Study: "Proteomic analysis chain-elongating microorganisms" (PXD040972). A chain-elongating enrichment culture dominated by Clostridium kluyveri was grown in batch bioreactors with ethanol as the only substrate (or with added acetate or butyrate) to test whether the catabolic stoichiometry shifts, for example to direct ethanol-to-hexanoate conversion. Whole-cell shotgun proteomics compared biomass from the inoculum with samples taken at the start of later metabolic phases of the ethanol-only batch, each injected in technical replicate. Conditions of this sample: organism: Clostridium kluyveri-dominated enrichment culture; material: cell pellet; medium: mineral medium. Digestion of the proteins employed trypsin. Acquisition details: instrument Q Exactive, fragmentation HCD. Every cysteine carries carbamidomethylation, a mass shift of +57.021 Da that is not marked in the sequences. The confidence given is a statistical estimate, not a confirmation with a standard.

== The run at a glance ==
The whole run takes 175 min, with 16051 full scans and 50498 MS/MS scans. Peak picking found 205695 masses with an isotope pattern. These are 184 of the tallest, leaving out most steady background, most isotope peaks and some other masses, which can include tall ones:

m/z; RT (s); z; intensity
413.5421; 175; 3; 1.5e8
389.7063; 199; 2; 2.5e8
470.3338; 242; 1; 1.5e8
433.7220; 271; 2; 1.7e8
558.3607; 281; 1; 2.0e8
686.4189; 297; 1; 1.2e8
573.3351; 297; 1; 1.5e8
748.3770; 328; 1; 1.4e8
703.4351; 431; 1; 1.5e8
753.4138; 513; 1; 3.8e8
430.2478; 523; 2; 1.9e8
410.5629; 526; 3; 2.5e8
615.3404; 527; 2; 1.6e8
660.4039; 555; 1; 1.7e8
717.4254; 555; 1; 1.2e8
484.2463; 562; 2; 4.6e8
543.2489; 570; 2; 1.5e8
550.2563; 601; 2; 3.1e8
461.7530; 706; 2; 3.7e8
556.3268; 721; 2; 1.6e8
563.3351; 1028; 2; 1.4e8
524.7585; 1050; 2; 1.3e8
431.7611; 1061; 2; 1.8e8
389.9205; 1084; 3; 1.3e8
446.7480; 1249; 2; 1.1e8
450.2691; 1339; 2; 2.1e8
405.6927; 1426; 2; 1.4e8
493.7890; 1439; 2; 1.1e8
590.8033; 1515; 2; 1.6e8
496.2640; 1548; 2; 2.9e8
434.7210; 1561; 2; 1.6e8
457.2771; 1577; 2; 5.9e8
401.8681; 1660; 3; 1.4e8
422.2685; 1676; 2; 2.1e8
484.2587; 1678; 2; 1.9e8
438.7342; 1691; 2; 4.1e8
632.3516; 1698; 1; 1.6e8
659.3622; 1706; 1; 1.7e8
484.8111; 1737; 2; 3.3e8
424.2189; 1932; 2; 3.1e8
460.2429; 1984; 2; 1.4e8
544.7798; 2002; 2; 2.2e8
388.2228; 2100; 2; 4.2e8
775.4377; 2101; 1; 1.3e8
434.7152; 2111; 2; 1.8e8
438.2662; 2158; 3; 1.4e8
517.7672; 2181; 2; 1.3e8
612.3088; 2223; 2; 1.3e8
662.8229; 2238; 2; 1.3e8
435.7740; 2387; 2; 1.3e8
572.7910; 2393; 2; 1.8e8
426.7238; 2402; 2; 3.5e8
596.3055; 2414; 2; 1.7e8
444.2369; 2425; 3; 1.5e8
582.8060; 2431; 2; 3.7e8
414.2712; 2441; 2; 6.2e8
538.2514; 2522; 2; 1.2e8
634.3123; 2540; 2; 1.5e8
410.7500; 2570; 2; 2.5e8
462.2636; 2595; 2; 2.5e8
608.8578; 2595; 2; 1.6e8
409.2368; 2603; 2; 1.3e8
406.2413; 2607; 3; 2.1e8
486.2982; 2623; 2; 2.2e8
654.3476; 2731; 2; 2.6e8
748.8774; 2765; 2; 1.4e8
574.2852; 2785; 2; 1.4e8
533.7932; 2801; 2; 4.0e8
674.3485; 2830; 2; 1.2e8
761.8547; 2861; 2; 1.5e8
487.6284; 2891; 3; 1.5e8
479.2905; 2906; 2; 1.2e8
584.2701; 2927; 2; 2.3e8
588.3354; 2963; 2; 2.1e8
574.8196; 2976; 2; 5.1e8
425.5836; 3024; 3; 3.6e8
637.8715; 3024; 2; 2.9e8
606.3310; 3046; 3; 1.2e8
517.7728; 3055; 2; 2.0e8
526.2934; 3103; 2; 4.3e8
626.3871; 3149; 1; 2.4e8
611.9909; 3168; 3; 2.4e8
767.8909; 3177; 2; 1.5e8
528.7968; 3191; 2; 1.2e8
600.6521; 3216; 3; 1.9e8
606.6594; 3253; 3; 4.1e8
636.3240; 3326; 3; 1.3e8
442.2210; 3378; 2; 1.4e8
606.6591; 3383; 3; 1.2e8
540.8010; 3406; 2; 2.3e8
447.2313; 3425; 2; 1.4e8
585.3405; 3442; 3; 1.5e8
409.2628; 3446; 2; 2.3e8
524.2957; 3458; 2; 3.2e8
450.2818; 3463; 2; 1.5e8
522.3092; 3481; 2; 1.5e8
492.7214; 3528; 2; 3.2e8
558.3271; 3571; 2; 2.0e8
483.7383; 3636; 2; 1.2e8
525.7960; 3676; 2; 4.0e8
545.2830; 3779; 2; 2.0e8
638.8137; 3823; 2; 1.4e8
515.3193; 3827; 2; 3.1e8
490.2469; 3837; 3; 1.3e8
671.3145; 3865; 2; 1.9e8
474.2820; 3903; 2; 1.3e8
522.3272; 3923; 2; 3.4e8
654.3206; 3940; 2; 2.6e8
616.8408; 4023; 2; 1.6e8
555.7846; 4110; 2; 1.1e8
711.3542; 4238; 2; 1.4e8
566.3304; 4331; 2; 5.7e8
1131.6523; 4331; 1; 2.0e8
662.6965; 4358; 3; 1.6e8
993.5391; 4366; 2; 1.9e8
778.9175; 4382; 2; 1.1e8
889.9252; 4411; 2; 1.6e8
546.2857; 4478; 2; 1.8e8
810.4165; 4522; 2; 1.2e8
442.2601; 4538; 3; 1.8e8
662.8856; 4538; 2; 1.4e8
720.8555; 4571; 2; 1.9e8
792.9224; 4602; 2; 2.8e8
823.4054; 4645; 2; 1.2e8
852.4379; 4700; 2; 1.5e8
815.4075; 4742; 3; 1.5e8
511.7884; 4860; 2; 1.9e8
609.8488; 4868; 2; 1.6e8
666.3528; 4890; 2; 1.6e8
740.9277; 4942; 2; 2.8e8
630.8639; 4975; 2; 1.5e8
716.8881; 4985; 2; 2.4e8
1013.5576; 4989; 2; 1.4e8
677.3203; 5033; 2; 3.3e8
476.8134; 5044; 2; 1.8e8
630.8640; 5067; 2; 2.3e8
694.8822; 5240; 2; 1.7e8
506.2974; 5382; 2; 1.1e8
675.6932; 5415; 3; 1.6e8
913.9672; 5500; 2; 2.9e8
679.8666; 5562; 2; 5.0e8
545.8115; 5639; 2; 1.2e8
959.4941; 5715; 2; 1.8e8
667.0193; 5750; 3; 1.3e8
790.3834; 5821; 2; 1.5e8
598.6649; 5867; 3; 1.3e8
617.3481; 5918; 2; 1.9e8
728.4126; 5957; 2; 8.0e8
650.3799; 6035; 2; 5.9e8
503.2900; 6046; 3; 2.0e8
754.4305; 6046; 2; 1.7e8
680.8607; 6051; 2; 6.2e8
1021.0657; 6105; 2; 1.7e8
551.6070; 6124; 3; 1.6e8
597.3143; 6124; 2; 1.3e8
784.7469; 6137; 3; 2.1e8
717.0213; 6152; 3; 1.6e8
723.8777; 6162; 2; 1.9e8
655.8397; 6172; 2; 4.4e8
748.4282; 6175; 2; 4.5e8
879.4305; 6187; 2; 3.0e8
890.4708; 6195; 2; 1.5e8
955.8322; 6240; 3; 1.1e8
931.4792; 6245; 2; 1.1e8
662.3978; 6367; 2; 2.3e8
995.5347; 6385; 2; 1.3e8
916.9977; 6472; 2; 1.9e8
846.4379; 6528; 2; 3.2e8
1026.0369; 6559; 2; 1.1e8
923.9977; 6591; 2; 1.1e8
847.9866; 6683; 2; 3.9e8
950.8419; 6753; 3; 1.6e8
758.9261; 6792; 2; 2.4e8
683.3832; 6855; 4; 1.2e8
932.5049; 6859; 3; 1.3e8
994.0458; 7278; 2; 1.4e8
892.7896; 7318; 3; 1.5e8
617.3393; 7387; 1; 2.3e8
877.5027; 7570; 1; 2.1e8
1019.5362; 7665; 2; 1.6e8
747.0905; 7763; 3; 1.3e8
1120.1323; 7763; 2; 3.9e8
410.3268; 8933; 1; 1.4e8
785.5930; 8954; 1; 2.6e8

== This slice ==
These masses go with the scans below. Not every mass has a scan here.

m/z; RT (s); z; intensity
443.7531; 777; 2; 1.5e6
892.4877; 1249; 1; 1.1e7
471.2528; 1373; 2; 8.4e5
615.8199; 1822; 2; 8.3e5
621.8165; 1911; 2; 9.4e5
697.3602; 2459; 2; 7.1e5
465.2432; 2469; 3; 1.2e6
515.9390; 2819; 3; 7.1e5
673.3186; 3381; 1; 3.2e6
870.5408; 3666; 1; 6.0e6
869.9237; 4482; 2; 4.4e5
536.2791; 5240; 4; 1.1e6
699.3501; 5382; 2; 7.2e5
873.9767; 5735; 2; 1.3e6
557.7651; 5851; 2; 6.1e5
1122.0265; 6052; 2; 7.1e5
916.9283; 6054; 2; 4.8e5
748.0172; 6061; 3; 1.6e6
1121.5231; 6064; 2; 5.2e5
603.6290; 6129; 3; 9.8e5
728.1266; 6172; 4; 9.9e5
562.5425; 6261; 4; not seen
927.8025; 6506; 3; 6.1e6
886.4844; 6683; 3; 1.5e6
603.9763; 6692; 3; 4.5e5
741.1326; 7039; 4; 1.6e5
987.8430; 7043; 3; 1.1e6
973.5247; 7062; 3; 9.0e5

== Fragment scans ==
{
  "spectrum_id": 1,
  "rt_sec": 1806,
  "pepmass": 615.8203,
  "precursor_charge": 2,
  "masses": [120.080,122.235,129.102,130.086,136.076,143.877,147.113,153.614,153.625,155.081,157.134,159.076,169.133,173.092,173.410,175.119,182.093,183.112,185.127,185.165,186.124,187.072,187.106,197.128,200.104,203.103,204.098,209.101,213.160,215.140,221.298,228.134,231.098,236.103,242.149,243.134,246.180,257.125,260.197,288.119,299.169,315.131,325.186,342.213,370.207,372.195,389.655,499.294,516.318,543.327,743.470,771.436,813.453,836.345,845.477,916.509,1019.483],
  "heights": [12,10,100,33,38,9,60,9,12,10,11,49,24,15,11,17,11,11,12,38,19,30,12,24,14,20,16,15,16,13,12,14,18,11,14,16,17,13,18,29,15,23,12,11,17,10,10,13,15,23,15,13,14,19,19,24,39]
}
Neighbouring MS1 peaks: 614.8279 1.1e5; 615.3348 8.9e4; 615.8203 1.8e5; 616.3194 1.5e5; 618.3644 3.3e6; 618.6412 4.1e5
Top candidate: DAQATEVQQLK, 0.99
Fragment annotation:
m/z 147.11: y1
m/z 260.20: y2
m/z 516.32: y4
m/z 845.48: y7
m/z 916.51: y8
m/z 187.07: b2
m/z 315.13: b3
m/z 129.10: y1-H2O
m/z 130.09: y1-NH3
m/z 499.29: y4-NH3
m/z 159.08: a2
m/z 370.21: int QQL

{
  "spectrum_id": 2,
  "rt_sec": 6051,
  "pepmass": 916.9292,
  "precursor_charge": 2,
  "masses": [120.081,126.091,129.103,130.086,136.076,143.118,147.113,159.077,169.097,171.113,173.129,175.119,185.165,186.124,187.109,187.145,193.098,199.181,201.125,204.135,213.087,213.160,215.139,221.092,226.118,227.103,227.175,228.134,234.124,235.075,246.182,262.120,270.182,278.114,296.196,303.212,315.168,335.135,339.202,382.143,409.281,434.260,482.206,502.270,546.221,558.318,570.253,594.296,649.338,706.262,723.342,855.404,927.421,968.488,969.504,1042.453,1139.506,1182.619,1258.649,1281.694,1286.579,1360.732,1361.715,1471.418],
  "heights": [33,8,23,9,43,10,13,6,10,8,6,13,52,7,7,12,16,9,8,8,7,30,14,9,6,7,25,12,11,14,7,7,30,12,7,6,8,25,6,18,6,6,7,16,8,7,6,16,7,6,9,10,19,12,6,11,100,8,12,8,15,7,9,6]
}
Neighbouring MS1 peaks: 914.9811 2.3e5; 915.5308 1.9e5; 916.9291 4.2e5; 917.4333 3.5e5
Top candidate: VLGYNFPDGFECSTVK, 0.99
Fragment annotation:
m/z 147.11: y1
m/z 246.18: y2
m/z 434.26: y4
m/z 594.30: y5
m/z 723.34: y6
m/z 927.42: y8
m/z 1042.45: y9
m/z 1139.51: y10
m/z 570.25: y10 2+
m/z 1286.58: y11
m/z 213.16: b2
m/z 270.18: b3
m/z 129.10: y1-H2O
m/z 130.09: y1-NH3
m/z 185.17: a2
m/z 143.12: int LG-CO
m/z 171.11: int LG
m/z 173.13: int TV-CO
m/z 193.10: int GY-CO
m/z 201.13: int TV
m/z 213.09: int PD
m/z 221.09: int GY
m/z 234.12: int NF-CO
m/z 262.12: int NF
m/z 278.11: int YN
m/z 335.14: int GYN
m/z 482.21: int GYNF
m/z 546.22: int PDGFE
m/z 120.08: imm F
m/z 136.08: imm Y

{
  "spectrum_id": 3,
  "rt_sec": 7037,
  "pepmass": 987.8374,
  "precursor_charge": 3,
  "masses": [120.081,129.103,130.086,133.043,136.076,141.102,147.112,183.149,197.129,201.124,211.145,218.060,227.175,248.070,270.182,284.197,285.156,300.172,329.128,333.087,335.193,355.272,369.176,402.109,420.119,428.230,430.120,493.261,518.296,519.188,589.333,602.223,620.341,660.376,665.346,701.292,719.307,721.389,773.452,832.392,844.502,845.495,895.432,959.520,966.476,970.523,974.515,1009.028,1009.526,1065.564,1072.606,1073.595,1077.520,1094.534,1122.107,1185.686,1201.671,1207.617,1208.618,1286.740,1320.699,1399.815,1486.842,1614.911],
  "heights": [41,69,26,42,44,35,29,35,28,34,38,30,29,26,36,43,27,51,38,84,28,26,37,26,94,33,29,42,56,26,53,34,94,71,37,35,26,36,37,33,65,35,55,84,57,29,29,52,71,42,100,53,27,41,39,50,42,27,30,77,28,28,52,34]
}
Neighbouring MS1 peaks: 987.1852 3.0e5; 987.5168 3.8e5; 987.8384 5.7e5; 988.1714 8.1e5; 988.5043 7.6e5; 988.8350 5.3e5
Top candidate: VSCGDSIILGNACGASLTLLDALAANKEK, 0.99
Fragment annotation:
m/z 147.11: y1
m/z 518.30: y4
m/z 589.33: y5
m/z 660.38: y6
m/z 773.45: y7
m/z 844.50: y8
m/z 959.52: y9
m/z 1072.61: y10
m/z 1185.69: y11
m/z 1286.74: y12
m/z 1399.82: y13
m/z 1486.84: y14
m/z 1614.91: y16
m/z 1009.03: y20 2+
m/z 1065.56: y21 2+
m/z 1122.11: y22 2+
m/z 519.19: b5
m/z 719.31: b7
m/z 832.39: b8
m/z 129.10: y1-H2O
m/z 130.09: y1-NH3
m/z 329.13: b3-H2O
m/z 701.29: b7-H2O
m/z 284.20: int ILG
m/z 285.16: int LGN
m/z 333.09: int CGD
m/z 420.12: int SCGD
m/z 133.04: imm C(cam)
m/z 1009.53: y20 2+ 13C

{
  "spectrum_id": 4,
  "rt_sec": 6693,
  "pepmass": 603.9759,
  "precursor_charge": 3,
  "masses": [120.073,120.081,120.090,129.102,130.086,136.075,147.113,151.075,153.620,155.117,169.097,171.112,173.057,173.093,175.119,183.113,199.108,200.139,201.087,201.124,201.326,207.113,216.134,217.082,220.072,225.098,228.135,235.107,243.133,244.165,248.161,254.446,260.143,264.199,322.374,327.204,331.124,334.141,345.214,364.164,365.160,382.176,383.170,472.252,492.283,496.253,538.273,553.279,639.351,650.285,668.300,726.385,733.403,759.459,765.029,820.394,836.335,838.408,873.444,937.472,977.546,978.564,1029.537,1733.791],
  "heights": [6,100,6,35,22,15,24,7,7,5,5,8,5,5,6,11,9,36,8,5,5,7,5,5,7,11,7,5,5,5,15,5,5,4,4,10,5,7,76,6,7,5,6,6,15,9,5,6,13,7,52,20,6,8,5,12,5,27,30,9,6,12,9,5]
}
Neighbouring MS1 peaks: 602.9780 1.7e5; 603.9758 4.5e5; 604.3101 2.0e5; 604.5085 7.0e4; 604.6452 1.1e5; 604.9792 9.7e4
Top candidate: HSGTLGDLGVFSFFPTK, 0.99
Fragment annotation:
m/z 147.11: y1
m/z 248.16: y2
m/z 345.21: y3
m/z 492.28: y4
m/z 639.35: y5
m/z 726.39: y6
m/z 873.44: y7
m/z 1029.54: y9
m/z 225.10: b2
m/z 383.17: b4
m/z 496.25: b5
m/z 553.28: b6
m/z 668.30: b7
m/z 838.41: b9
m/z 937.47: b10
m/z 129.10: y1-H2O
m/z 130.09: y1-NH3
m/z 327.20: y3-H2O
m/z 365.16: b4-H2O
m/z 650.29: b7-H2O
m/z 820.39: b9-H2O
m/z 171.11: int LG
m/z 173.06: int GD
m/z 199.11: int PT
m/z 207.11: int FS-CO
m/z 235.11: int FS
m/z 364.16: int FSF-H2O
m/z 382.18: int FSF
m/z 120.08: imm F

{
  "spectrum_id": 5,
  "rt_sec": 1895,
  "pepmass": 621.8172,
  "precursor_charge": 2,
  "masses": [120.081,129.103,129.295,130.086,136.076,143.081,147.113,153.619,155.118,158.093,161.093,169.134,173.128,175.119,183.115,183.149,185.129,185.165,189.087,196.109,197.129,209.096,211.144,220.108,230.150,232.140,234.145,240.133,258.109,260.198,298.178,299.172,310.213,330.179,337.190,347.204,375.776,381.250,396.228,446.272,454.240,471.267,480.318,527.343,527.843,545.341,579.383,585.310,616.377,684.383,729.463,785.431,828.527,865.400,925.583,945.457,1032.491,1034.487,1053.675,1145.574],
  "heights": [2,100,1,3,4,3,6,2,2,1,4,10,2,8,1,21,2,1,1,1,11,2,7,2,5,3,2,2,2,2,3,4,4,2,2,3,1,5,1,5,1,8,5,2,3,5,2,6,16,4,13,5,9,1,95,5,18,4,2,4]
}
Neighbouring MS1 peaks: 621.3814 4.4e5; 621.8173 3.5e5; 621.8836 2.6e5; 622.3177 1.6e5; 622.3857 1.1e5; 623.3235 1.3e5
Top candidate: PLSCTVNPAAGR, 0.99
Fragment annotation:
m/z 175.12: y1
m/z 232.14: y2
m/z 471.27: y5
m/z 585.31: y6
m/z 684.38: y7
m/z 785.43: y8
m/z 945.46: y9
m/z 1032.49: y10
m/z 1145.57: y11
m/z 211.14: b2
m/z 298.18: b3
m/z 158.09: y1-NH3
m/z 454.24: y5-NH3
m/z 183.15: a2
m/z 240.13: int PAA

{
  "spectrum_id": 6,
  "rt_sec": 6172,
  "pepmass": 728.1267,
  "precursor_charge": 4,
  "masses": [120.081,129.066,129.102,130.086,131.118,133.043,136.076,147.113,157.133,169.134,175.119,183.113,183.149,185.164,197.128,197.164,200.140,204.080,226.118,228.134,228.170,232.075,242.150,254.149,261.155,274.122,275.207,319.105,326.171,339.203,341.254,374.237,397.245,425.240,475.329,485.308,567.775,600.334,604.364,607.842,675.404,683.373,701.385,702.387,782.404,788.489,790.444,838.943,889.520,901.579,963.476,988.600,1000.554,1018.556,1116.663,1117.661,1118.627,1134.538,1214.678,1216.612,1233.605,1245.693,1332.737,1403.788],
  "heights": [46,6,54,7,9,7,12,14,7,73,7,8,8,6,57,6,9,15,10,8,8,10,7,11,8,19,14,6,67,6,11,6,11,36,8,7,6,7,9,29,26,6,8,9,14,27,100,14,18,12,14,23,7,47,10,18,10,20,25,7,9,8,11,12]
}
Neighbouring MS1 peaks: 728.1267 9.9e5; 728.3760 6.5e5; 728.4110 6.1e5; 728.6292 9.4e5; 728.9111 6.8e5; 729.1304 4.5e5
Top candidate: KVIGSDTFDNGVICASEQSIIAETVKK, 0.99
Fragment annotation:
m/z 147.11: y1
m/z 275.21: y2
m/z 475.33: y4
m/z 604.36: y5
m/z 675.40: y6
m/z 788.49: y7
m/z 901.58: y8
m/z 988.60: y9
m/z 1116.66: y10
m/z 1245.69: y11
m/z 1332.74: y12
m/z 1403.79: y13
m/z 702.39: y13 2+
m/z 782.40: y14 2+
m/z 838.94: y15 2+
m/z 228.17: b2
m/z 341.25: b3
m/z 485.31: b5
m/z 600.33: b6
m/z 701.39: b7
m/z 963.48: b9
m/z 1134.54: b11
m/z 567.78: b11 2+
m/z 1233.61: b12
m/z 129.10: y1-H2O
m/z 130.09: y1-NH3
m/z 683.37: b7-H2O
m/z 319.11: int CAS
m/z 120.08: imm F
m/z 133.04: imm C(cam)
Probably mixed in: AGIPVEVPAFTLNK, 2+, precursor 728.41. Ions: b2 129.07, b3 242.15, y2 261.16, b4 339.20, y3 374.24, y7 790.44, y9 1018.56, y11 1214.68

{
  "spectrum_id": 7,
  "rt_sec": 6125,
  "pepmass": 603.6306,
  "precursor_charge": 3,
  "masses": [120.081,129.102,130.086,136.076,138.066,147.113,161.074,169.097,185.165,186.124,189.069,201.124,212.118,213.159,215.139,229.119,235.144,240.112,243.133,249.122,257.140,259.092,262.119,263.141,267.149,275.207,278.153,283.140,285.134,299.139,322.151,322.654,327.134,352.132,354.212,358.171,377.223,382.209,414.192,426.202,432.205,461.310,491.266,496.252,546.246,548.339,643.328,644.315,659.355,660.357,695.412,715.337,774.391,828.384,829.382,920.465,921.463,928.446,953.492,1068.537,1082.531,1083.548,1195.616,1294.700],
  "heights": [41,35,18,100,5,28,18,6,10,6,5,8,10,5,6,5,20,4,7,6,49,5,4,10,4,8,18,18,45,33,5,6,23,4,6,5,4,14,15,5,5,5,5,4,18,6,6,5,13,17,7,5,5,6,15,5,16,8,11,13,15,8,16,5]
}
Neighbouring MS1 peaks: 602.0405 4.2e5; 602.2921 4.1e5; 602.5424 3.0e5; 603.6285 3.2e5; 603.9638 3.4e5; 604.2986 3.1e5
Top candidate: GMYYVLEEEFSSVKK, 0.99
Fragment annotation:
m/z 147.11: y1
m/z 275.21: y2
m/z 461.31: y4
m/z 548.34: y5
m/z 695.41: y6
m/z 953.49: y8
m/z 1082.53: y9
m/z 1195.62: y10
m/z 189.07: b2
m/z 352.13: b3
m/z 129.10: y1-H2O
m/z 130.09: y1-NH3
m/z 161.07: a2
m/z 426.20: int YYV
m/z 120.08: imm F
m/z 136.08: imm Y

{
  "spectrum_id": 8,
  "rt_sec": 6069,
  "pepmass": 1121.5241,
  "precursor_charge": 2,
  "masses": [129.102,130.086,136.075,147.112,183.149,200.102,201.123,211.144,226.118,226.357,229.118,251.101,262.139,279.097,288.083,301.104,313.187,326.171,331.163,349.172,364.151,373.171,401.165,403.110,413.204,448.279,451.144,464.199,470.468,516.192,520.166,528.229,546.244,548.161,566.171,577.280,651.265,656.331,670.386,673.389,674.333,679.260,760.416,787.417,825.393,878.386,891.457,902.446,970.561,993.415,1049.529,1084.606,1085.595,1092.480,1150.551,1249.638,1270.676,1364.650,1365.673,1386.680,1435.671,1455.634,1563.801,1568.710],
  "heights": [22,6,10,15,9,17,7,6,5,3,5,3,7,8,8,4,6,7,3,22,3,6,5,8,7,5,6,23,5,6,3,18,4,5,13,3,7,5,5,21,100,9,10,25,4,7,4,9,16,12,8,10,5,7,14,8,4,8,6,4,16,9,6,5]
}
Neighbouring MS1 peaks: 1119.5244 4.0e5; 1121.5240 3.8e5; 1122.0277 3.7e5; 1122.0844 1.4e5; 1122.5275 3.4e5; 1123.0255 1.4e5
Top candidate: YDGDDLKADVTFDLPIDSDK, 0.99
Fragment annotation:
m/z 147.11: y1
m/z 262.14: y2
m/z 349.17: y3
m/z 464.20: y4
m/z 577.28: y5
m/z 674.33: y6
m/z 787.42: y7
m/z 902.45: y8
m/z 1150.55: y10
m/z 1249.64: y11
m/z 1364.65: y12
m/z 1563.80: y14
m/z 279.10: b2
m/z 451.14: b4
m/z 566.17: b5
m/z 679.26: b6
m/z 878.39: b8
m/z 993.42: b9
m/z 1092.48: b10
m/z 1455.63: b13
m/z 1568.71: b14
m/z 129.10: y1-H2O
m/z 130.09: y1-NH3
m/z 331.16: y3-H2O
m/z 656.33: y6-H2O
m/z 548.16: b5-H2O
m/z 251.10: a2
m/z 651.27: a6
m/z 183.15: int LP-CO
m/z 201.12: int VT
m/z 211.14: int LP
m/z 229.12: int DL
m/z 288.08: int DGD
m/z 326.17: int DLP
m/z 364.15: int TFD
m/z 401.17: int GDDL
m/z 403.11: int DGDD
m/z 413.20: int PIDS
m/z 528.23: int PIDSD
m/z 136.08: imm Y

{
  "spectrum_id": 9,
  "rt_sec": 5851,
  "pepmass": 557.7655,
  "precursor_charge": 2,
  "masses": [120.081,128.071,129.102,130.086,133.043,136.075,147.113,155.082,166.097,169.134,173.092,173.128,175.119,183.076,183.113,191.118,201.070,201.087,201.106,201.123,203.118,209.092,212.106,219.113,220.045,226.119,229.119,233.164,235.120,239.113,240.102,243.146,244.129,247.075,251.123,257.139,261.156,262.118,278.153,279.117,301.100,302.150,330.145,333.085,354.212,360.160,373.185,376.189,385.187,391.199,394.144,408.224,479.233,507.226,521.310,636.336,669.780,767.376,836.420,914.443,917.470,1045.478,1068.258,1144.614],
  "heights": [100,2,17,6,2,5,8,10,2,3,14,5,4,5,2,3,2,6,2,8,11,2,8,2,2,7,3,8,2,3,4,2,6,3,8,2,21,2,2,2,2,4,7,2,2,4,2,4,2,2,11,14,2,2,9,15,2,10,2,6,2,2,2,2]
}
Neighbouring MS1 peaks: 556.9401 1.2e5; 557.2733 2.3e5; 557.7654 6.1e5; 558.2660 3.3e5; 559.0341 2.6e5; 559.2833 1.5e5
Top candidate: EAFMDIFNK, 0.99
Fragment annotation:
m/z 147.11: y1
m/z 261.16: y2
m/z 408.22: y3
m/z 521.31: y4
m/z 636.34: y5
m/z 767.38: y6
m/z 914.44: y7
m/z 201.09: b2
m/z 129.10: y1-H2O
m/z 130.09: y1-NH3
m/z 243.15: y2-H2O
m/z 244.13: y2-NH3
m/z 391.20: y3-NH3
m/z 183.08: b2-H2O
m/z 330.15: b3-H2O
m/z 173.09: a2
m/z 191.12: int AF-CO
m/z 201.12: int DI-CO
m/z 219.11: int AF
m/z 229.12: int DI
m/z 247.08: int MD
m/z 251.12: int FM-CO
m/z 262.12: int FN
m/z 279.12: int FM
m/z 360.16: int MDI
m/z 376.19: int DIF
m/z 394.14: int FMD
m/z 507.23: int FMDI
m/z 120.08: imm F

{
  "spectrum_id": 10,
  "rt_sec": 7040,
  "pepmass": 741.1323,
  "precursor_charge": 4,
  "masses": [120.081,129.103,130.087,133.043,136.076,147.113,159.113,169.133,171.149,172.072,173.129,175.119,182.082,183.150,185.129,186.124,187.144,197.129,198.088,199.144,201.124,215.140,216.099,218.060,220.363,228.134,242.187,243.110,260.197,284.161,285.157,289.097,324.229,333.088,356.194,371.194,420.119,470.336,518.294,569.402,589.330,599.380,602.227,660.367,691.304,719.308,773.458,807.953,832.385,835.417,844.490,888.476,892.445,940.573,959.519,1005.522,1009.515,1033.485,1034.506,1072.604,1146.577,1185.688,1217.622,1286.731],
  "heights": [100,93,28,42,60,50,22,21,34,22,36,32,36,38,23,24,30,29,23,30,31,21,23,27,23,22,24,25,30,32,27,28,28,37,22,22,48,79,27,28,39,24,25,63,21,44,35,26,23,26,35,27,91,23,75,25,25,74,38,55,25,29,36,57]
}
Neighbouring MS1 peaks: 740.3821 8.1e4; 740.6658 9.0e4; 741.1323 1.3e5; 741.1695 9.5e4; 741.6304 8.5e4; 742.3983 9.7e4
Same neutral mass as scan 3, in a different charge state and at about the same time. The peaks in common include that scan's y5, y6, y7, y8, y9, y10, y11 and y12.
Top candidate: VSCGDSIILGNACGASLTLLDALAANKEK, 0.90
Fragment annotation:
m/z 147.11: y1
m/z 518.29: y4
m/z 589.33: y5
m/z 660.37: y6
m/z 773.46: y7
m/z 844.49: y8
m/z 959.52: y9
m/z 1072.60: y10
m/z 1185.69: y11
m/z 1286.73: y12
m/z 807.95: y16 2+
m/z 719.31: b7
m/z 832.39: b8
m/z 129.10: y1-H2O
m/z 130.09: y1-NH3
m/z 159.11: a2
m/z 691.30: a7
m/z 198.09: int GAS-H2O
m/z 216.10: int GAS
m/z 243.11: int GNA
m/z 285.16: int LGN
m/z 289.10: int ACG
m/z 333.09: int CGD
m/z 356.19: int LGNA
m/z 371.19: int DALA
m/z 420.12: int SCGD
m/z 133.04: imm C(cam)

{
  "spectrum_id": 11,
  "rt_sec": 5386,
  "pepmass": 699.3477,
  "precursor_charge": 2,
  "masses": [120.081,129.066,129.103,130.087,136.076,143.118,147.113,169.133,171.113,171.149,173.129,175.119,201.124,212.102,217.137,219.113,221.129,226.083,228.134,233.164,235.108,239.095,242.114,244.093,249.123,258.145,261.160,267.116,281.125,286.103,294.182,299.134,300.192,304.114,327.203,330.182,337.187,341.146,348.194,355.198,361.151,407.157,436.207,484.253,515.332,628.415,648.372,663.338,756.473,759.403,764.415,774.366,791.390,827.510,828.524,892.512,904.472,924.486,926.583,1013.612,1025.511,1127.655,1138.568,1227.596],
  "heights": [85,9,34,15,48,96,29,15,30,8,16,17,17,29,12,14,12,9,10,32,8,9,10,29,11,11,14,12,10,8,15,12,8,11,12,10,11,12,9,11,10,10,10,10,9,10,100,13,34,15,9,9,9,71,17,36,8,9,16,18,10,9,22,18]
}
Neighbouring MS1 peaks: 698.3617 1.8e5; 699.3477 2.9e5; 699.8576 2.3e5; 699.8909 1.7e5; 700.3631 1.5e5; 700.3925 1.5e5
Top candidate: AVSDTFEPGSIFK, 0.99
Fragment annotation:
m/z 147.11: y1
m/z 294.18: y2
m/z 648.37: y6
m/z 924.49: y8
m/z 1227.60: y11
m/z 171.11: b2
m/z 258.15: b3
m/z 129.10: y1-H2O
m/z 130.09: y1-NH3
m/z 759.40: y7-H2O
m/z 143.12: a2
m/z 242.11: int PGS
m/z 286.10: int SDT-H2O
m/z 304.11: int SDT
m/z 330.18: int SIF-H2O
m/z 348.19: int SIF
m/z 355.20: int PGSI
m/z 120.08: imm F

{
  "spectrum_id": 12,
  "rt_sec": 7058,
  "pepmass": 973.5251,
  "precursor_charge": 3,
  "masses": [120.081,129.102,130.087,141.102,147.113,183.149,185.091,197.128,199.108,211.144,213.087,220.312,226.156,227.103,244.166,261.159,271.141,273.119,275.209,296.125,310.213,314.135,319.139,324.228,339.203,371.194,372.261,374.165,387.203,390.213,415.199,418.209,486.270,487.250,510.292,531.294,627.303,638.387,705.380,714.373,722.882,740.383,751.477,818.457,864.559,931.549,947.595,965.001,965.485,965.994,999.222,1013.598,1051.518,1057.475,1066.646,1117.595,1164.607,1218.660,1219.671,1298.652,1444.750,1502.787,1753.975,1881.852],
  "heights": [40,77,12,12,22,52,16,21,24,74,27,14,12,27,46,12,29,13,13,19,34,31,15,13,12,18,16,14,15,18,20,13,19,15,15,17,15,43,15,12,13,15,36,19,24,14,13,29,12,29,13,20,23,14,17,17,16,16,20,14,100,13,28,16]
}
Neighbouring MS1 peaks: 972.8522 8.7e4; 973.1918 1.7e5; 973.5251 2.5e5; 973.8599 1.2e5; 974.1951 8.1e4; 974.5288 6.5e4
Top candidate: VGNFLFTSGQIPLVPETGELISDDIKK selected as M+1, 0.99
Fragment annotation:
m/z 147.11: y1
m/z 275.21: y2
m/z 705.38: y6
m/z 818.46: y7
m/z 931.55: y8
m/z 1218.66: y11
m/z 1444.75: y13
m/z 722.88: y13 2+
m/z 1753.98: y16
m/z 271.14: b3
m/z 418.21: b4
m/z 531.29: b5
m/z 1051.52: b10
m/z 1164.61: b11
m/z 130.09: y1-NH3
m/z 714.37: y13-NH3 2+
m/z 129.10: a2
m/z 390.21: a4
m/z 273.12: int SGQ
m/z 310.21: int PLV
m/z 319.14: int GNF
m/z 324.23: int IPL
m/z 339.20: int QIP
m/z 374.17: int TSGQ
m/z 627.30: int PETGEL
m/z 120.08: imm F
m/z 1219.67: y11 13C

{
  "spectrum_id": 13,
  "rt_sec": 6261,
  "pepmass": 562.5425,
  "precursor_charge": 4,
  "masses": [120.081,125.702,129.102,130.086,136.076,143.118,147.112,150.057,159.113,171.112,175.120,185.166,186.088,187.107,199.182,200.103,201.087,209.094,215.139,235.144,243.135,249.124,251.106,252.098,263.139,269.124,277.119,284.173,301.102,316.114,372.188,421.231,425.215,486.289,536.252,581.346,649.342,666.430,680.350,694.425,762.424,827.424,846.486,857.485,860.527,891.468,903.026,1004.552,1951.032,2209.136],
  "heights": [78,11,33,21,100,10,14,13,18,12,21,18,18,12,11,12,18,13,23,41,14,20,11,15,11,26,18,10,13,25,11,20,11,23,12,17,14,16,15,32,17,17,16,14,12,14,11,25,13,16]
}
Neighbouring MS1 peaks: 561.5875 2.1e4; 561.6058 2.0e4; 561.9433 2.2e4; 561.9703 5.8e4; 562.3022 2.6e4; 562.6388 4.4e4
Top candidate: AQSVQGLEDAEILEILDHHK selected as M+2, 0.90
Fragment annotation:
m/z 147.11: y1
m/z 284.17: y2
m/z 421.23: y3
m/z 536.25: y4
m/z 649.34: y5
m/z 762.42: y6
m/z 891.47: y7
m/z 1004.55: y8
m/z 200.10: b2
m/z 129.10: y1-H2O
m/z 130.09: y1-NH3
m/z 269.12: b3-H2O

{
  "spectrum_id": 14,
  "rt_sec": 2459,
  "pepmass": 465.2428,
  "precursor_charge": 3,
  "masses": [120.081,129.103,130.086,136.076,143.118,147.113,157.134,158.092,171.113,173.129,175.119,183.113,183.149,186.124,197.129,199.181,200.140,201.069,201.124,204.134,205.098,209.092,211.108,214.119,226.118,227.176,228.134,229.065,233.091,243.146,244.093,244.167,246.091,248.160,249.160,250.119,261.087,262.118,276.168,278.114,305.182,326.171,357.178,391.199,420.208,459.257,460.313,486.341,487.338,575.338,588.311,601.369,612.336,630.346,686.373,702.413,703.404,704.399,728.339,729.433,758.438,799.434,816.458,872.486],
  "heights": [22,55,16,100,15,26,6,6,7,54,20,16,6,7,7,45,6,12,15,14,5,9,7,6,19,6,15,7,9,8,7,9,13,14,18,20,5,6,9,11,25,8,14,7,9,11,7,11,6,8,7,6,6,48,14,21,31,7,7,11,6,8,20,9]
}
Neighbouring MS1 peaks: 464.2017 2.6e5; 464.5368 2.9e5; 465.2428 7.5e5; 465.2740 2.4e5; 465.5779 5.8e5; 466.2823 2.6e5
Top candidate: MNYLNKPLDTGK, 0.99
Fragment annotation:
m/z 147.11: y1
m/z 204.13: y2
m/z 305.18: y3
m/z 420.21: y4
m/z 630.35: y6
m/z 758.44: y7
m/z 872.49: y8
m/z 246.09: b2
m/z 129.10: y1-H2O
m/z 130.09: y1-NH3
m/z 186.12: y2-H2O
m/z 612.34: y6-H2O
m/z 229.07: b2-NH3
m/z 326.17: int PLD
m/z 391.20: int NYL
m/z 136.08: imm Y

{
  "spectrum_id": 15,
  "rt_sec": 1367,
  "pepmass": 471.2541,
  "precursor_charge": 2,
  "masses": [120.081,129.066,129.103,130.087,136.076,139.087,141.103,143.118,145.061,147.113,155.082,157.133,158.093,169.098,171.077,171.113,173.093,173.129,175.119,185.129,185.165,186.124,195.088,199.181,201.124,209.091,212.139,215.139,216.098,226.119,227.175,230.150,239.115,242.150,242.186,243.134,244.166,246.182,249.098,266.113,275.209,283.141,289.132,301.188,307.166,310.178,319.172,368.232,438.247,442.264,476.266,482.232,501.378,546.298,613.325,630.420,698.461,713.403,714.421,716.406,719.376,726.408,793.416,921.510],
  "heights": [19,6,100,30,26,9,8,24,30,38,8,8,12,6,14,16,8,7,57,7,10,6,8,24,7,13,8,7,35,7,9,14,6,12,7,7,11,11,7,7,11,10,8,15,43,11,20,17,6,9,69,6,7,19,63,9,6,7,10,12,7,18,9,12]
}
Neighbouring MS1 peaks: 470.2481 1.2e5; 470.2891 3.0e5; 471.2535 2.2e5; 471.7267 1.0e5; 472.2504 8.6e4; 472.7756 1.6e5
Top candidate: SGALHGLMR, 0.98
Fragment annotation:
m/z 175.12: y1
m/z 476.27: y4
m/z 613.33: y5
m/z 307.17: y5 2+
m/z 726.41: y6
m/z 145.06: b2
m/z 216.10: b3
m/z 158.09: y1-NH3
m/z 289.13: y2-NH3
m/z 242.15: int GAL

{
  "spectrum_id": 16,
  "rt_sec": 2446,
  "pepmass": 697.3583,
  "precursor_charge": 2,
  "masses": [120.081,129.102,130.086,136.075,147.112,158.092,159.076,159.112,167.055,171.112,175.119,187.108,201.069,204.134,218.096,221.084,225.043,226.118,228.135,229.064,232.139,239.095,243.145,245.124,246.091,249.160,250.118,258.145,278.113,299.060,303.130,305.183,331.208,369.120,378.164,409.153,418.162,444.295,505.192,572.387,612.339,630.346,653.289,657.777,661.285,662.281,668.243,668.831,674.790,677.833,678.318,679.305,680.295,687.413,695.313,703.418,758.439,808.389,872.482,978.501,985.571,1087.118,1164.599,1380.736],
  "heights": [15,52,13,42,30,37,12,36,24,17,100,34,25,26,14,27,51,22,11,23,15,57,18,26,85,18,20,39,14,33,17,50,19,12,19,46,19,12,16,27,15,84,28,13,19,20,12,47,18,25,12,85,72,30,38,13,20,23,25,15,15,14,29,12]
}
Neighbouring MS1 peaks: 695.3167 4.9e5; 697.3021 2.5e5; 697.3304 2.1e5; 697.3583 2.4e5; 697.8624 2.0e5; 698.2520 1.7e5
Same neutral mass as scan 14, in a different charge state and at about the same time. Shared peaks include scan 14's b2, y1, y2, y3, y6, y7 and y8.
Top candidate: MNYLNKPLDTGK, 0.99
Fragment annotation:
m/z 147.11: y1
m/z 204.13: y2
m/z 305.18: y3
m/z 630.35: y6
m/z 758.44: y7
m/z 872.48: y8
m/z 985.57: y9
m/z 246.09: b2
m/z 409.15: b3
m/z 129.10: y1-H2O
m/z 130.09: y1-NH3
m/z 187.11: y2-NH3
m/z 612.34: y6-H2O
m/z 229.06: b2-NH3
m/z 218.10: a2
m/z 136.08: imm Y

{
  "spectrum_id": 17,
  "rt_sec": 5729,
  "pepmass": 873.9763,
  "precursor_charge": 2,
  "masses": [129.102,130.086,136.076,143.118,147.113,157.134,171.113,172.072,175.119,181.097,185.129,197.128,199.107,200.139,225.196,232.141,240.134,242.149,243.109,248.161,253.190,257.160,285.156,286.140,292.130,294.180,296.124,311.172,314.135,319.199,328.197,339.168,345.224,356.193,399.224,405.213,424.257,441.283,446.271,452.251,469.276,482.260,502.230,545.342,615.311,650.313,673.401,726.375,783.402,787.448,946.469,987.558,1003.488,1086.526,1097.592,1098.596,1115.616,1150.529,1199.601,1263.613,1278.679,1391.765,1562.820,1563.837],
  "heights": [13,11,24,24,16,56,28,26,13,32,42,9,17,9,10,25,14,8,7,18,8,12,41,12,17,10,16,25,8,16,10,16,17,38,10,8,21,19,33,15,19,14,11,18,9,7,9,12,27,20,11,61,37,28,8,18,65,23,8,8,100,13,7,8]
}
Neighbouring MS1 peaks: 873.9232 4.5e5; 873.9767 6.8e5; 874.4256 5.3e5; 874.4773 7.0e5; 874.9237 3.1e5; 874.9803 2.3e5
Top candidate: AIGNIYQISNQVTLGR, 0.99
Fragment annotation:
m/z 175.12: y1
m/z 232.14: y2
m/z 345.22: y3
m/z 446.27: y4
m/z 545.34: y5
m/z 673.40: y6
m/z 787.45: y7
m/z 987.56: y9
m/z 1115.62: y10
m/z 1278.68: y11
m/z 1391.77: y12
m/z 1562.82: y14
m/z 185.13: b2
m/z 242.15: b3
m/z 356.19: b4
m/z 469.28: b5
m/z 328.20: y3-NH3
m/z 1098.60: y10-NH3
m/z 339.17: b4-NH3
m/z 452.25: b5-NH3
m/z 615.31: b6-NH3
m/z 157.13: a2
m/z 441.28: a5
m/z 172.07: int GN
m/z 243.11: int NQ
m/z 285.16: int IGN
m/z 292.13: int YQ
m/z 405.21: int IYQ
m/z 136.08: imm Y
m/z 1563.84: y14 13C
Probably mixed in: GLDPTIM[Oxidation]GYGPFYATK, 2+, precursor 873.92. Ions: y1 147.11, b2 171.11, y2 248.16, b3 286.14, y3 319.20, y4 482.26, y7 783.40, y8 946.47, y9 1003.49, y10 1150.53, y11 1263.61

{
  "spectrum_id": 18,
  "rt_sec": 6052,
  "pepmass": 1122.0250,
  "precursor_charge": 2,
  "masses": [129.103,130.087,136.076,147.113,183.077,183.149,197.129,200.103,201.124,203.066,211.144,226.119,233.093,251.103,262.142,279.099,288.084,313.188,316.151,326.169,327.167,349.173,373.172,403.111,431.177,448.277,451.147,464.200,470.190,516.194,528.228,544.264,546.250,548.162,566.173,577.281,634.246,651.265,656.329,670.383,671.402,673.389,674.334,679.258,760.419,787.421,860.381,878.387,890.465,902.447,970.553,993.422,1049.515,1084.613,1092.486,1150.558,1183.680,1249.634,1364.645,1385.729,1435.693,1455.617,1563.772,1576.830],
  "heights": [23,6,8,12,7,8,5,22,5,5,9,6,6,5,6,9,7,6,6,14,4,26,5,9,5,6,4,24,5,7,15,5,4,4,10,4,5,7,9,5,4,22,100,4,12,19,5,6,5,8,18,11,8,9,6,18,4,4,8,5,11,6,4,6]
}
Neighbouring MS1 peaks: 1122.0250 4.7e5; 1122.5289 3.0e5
Top candidate: YDGDDLKADVTFDLPIDSDK selected as M+1, 0.99
Fragment annotation:
m/z 147.11: y1
m/z 262.14: y2
m/z 349.17: y3
m/z 464.20: y4
m/z 577.28: y5
m/z 674.33: y6
m/z 787.42: y7
m/z 902.45: y8
m/z 1049.52: y9
m/z 1150.56: y10
m/z 1249.63: y11
m/z 1364.65: y12
m/z 1435.69: y13
m/z 1563.77: y14
m/z 279.10: b2
m/z 451.15: b4
m/z 566.17: b5
m/z 679.26: b6
m/z 878.39: b8
m/z 993.42: b9
m/z 1092.49: b10
m/z 1455.62: b13
m/z 129.10: y1-H2O
m/z 130.09: y1-NH3
m/z 656.33: y6-H2O
m/z 548.16: b5-H2O
m/z 860.38: b8-H2O
m/z 251.10: a2
m/z 651.27: a6
m/z 183.15: int LP-CO
m/z 201.12: int VT
m/z 203.07: int DS
m/z 211.14: int LP
m/z 288.08: int DGD
m/z 316.15: int DVT
m/z 326.17: int DLP
m/z 403.11: int DGDD
m/z 431.18: int IDSD
m/z 528.23: int PIDSD
m/z 136.08: imm Y

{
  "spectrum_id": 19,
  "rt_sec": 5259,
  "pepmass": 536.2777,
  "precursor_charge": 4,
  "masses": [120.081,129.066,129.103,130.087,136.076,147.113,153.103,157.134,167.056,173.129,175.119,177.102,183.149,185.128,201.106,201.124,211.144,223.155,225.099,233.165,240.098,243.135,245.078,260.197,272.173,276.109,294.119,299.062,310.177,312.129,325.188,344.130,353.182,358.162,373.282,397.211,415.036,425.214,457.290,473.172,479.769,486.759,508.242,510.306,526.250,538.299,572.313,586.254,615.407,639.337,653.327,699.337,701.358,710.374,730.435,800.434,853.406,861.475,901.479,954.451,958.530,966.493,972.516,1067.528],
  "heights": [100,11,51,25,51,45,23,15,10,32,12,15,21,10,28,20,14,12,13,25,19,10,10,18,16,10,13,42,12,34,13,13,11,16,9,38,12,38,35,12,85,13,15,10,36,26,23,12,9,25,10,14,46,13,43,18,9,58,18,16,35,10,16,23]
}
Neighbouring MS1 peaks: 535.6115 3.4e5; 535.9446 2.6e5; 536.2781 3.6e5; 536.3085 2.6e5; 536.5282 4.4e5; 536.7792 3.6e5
Top candidate: IFKEN[Deamidated]GYGFLATVEDGKPR, 0.85
Fragment annotation:
m/z 175.12: y1
m/z 272.17: y2
m/z 457.29: y4
m/z 153.10: y4 3+
m/z 572.31: y5
m/z 701.36: y6
m/z 800.43: y7
m/z 901.48: y8
m/z 972.52: y9
m/z 486.76: y9 2+
m/z 853.41: b7
m/z 233.17: a2
m/z 120.08: imm F
m/z 136.08: imm Y

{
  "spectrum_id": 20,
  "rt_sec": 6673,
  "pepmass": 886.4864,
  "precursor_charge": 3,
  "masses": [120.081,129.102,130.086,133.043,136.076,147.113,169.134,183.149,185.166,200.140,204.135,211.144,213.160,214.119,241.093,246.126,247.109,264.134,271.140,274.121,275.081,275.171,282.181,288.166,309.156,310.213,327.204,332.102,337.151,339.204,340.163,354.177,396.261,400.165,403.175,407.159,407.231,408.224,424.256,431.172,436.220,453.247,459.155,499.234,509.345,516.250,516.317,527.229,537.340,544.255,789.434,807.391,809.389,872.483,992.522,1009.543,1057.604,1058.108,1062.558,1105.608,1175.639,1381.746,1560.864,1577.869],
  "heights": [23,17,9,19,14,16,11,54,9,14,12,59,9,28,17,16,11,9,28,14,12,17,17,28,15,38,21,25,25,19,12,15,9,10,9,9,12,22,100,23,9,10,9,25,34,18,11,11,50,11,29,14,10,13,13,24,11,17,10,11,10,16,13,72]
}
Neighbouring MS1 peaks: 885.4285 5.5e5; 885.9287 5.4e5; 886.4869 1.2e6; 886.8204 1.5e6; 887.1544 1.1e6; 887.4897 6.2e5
Top candidate: VGNCLPIVNIPVGTTIHNIELQAGK, 0.90
Fragment annotation:
m/z 147.11: y1
m/z 204.14: y2
m/z 275.17: y3
m/z 516.32: y5
m/z 872.48: y8
m/z 1009.54: y9
m/z 1381.75: y13
m/z 1577.87: y15
m/z 789.43: y15 2+
m/z 1057.60: y20 2+
m/z 271.14: b3
m/z 431.17: b4
m/z 544.26: b5
m/z 130.09: y1-NH3
m/z 992.52: y9-NH3
m/z 1105.61: y10-NH3
m/z 527.23: b5-NH3
m/z 129.10: a2
m/z 403.18: a4
m/z 310.21: int PIV
m/z 327.20: int IVN
m/z 332.10: int GNC
m/z 424.26: int PIVN
m/z 453.25: int TTIH
m/z 537.34: int PIVNI
m/z 133.04: imm C(cam)
m/z 1058.11: y20 2+ 13C

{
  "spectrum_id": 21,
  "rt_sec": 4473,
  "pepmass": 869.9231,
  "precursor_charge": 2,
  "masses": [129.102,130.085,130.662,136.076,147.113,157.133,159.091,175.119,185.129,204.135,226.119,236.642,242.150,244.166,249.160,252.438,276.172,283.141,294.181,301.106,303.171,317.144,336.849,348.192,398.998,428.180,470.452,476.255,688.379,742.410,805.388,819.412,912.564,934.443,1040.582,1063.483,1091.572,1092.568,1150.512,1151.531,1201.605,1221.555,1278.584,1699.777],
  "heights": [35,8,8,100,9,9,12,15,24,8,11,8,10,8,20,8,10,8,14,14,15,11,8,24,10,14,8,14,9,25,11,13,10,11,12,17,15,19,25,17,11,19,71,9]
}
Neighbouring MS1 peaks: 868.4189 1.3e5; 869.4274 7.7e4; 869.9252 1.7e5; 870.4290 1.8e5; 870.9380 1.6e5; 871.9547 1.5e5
Top candidate: IAYIGASEDMANASAVR, 0.99
Fragment annotation:
m/z 175.12: y1
m/z 688.38: y7
m/z 819.41: y8
m/z 934.44: y9
m/z 1063.48: y10
m/z 1150.51: y11
m/z 1221.56: y12
m/z 1278.58: y13
m/z 185.13: b2
m/z 348.19: b3
m/z 157.13: a2
m/z 242.15: int IGA
m/z 136.08: imm Y

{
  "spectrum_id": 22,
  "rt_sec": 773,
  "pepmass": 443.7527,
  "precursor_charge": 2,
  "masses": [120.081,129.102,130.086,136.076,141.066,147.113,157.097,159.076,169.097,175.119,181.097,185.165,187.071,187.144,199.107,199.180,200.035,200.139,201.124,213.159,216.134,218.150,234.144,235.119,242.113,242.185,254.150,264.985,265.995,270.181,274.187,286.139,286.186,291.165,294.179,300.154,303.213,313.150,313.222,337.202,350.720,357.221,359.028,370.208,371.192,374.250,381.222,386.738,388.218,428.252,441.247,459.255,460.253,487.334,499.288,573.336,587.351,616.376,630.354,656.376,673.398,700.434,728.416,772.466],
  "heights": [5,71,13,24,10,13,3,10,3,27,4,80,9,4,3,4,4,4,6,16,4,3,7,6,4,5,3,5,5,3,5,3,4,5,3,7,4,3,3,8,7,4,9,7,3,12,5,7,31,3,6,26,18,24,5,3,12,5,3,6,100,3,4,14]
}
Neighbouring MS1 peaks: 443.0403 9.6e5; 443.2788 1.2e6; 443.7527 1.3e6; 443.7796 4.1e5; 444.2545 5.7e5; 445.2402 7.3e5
Top candidate: ADLKAPGSK, 0.99
Fragment annotation:
m/z 147.11: y1
m/z 234.14: y2
m/z 291.17: y3
m/z 388.22: y4
m/z 459.26: y5
m/z 587.35: y6
m/z 294.18: y6 2+
m/z 700.43: y7
m/z 350.72: y7 2+
m/z 187.07: b2
m/z 300.15: b3
m/z 428.25: b4
m/z 499.29: b5
m/z 129.10: y1-H2O
m/z 130.09: y1-NH3
m/z 216.13: y2-H2O
m/z 370.21: y4-H2O
m/z 371.19: y4-NH3
m/z 441.25: y5-H2O
m/z 159.08: a2
m/z 242.11: int PGS
m/z 313.15: int APGS
m/z 313.22: int LKA

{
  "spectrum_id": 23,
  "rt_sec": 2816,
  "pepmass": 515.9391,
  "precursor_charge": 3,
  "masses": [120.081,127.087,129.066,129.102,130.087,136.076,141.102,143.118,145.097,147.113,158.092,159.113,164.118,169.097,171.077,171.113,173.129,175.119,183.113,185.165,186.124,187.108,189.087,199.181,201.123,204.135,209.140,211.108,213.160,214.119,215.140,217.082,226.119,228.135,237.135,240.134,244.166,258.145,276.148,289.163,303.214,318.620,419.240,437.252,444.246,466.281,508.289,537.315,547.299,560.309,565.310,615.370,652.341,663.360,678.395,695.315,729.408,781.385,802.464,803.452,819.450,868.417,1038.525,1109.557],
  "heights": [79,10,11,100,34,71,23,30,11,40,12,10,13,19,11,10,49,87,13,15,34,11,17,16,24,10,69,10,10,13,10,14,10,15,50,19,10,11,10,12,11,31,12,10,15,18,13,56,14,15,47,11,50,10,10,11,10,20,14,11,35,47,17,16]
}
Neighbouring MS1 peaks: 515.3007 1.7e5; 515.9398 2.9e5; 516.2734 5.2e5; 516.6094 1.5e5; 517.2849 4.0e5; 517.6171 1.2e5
Top candidate: HVSIAGLSEDAYKR, 0.99
Fragment annotation:
m/z 175.12: y1
m/z 303.21: y2
m/z 466.28: y3
m/z 537.32: y4
m/z 652.34: y5
m/z 781.39: y6
m/z 868.42: y7
m/z 1038.53: y9
m/z 1109.56: y10
m/z 237.14: b2
m/z 437.25: b4
m/z 508.29: b5
m/z 565.31: b6
m/z 678.40: b7
m/z 158.09: y1-NH3
m/z 419.24: b4-H2O
m/z 547.30: b6-H2O
m/z 209.14: a2
m/z 129.07: int AG
m/z 143.12: int GL-CO
m/z 159.11: int VS-CO
m/z 169.10: int VS-H2O
m/z 171.11: int GL
m/z 173.13: int SI-CO
m/z 183.11: int SI-H2O
m/z 187.11: int VS
m/z 189.09: int SE-CO
m/z 201.12: int SI
m/z 217.08: int SE
m/z 240.13: int GLS-H2O
m/z 258.15: int GLS
m/z 136.08: imm Y

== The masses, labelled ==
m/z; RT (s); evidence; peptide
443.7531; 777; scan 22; ADLKAPGSK
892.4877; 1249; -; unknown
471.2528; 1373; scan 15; SGALHGLMR
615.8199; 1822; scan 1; DAQATEVQQLK
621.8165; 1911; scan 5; PLSCTVNPAAGR
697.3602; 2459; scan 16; MNYLNKPLDTGK
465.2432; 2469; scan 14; MNYLNKPLDTGK
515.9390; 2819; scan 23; HVSIAGLSEDAYKR
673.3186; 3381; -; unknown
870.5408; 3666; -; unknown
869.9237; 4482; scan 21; IAYIGASEDMANASAVR
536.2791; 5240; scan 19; IFKEN[Deamidated]GYGFLATVEDGKPR
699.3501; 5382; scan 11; AVSDTFEPGSIFK
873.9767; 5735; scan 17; AIGNIYQISNQVTLGR
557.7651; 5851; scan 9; EAFMDIFNK
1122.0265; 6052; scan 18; YDGDDLKADVTFDLPIDSDK selected as M+1
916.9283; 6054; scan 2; VLGYNFPDGFECSTVK
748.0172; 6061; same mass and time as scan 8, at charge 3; YDGDDLKADVTFDLPIDSDK
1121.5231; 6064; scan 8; YDGDDLKADVTFDLPIDSDK
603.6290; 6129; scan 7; GMYYVLEEEFSSVKK
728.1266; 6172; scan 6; KVIGSDTFDNGVICASEQSIIAETVKK
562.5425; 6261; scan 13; AQSVQGLEDAEILEILDHHK selected as M+2
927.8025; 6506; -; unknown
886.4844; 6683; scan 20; VGNCLPIVNIPVGTTIHNIELQAGK
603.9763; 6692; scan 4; HSGTLGDLGVFSFFPTK
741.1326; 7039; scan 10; VSCGDSIILGNACGASLTLLDALAANKEK
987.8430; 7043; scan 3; VSCGDSIILGNACGASLTLLDALAANKEK
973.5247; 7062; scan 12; VGNFLFTSGQIPLVPETGELISDDIKK selected as M+1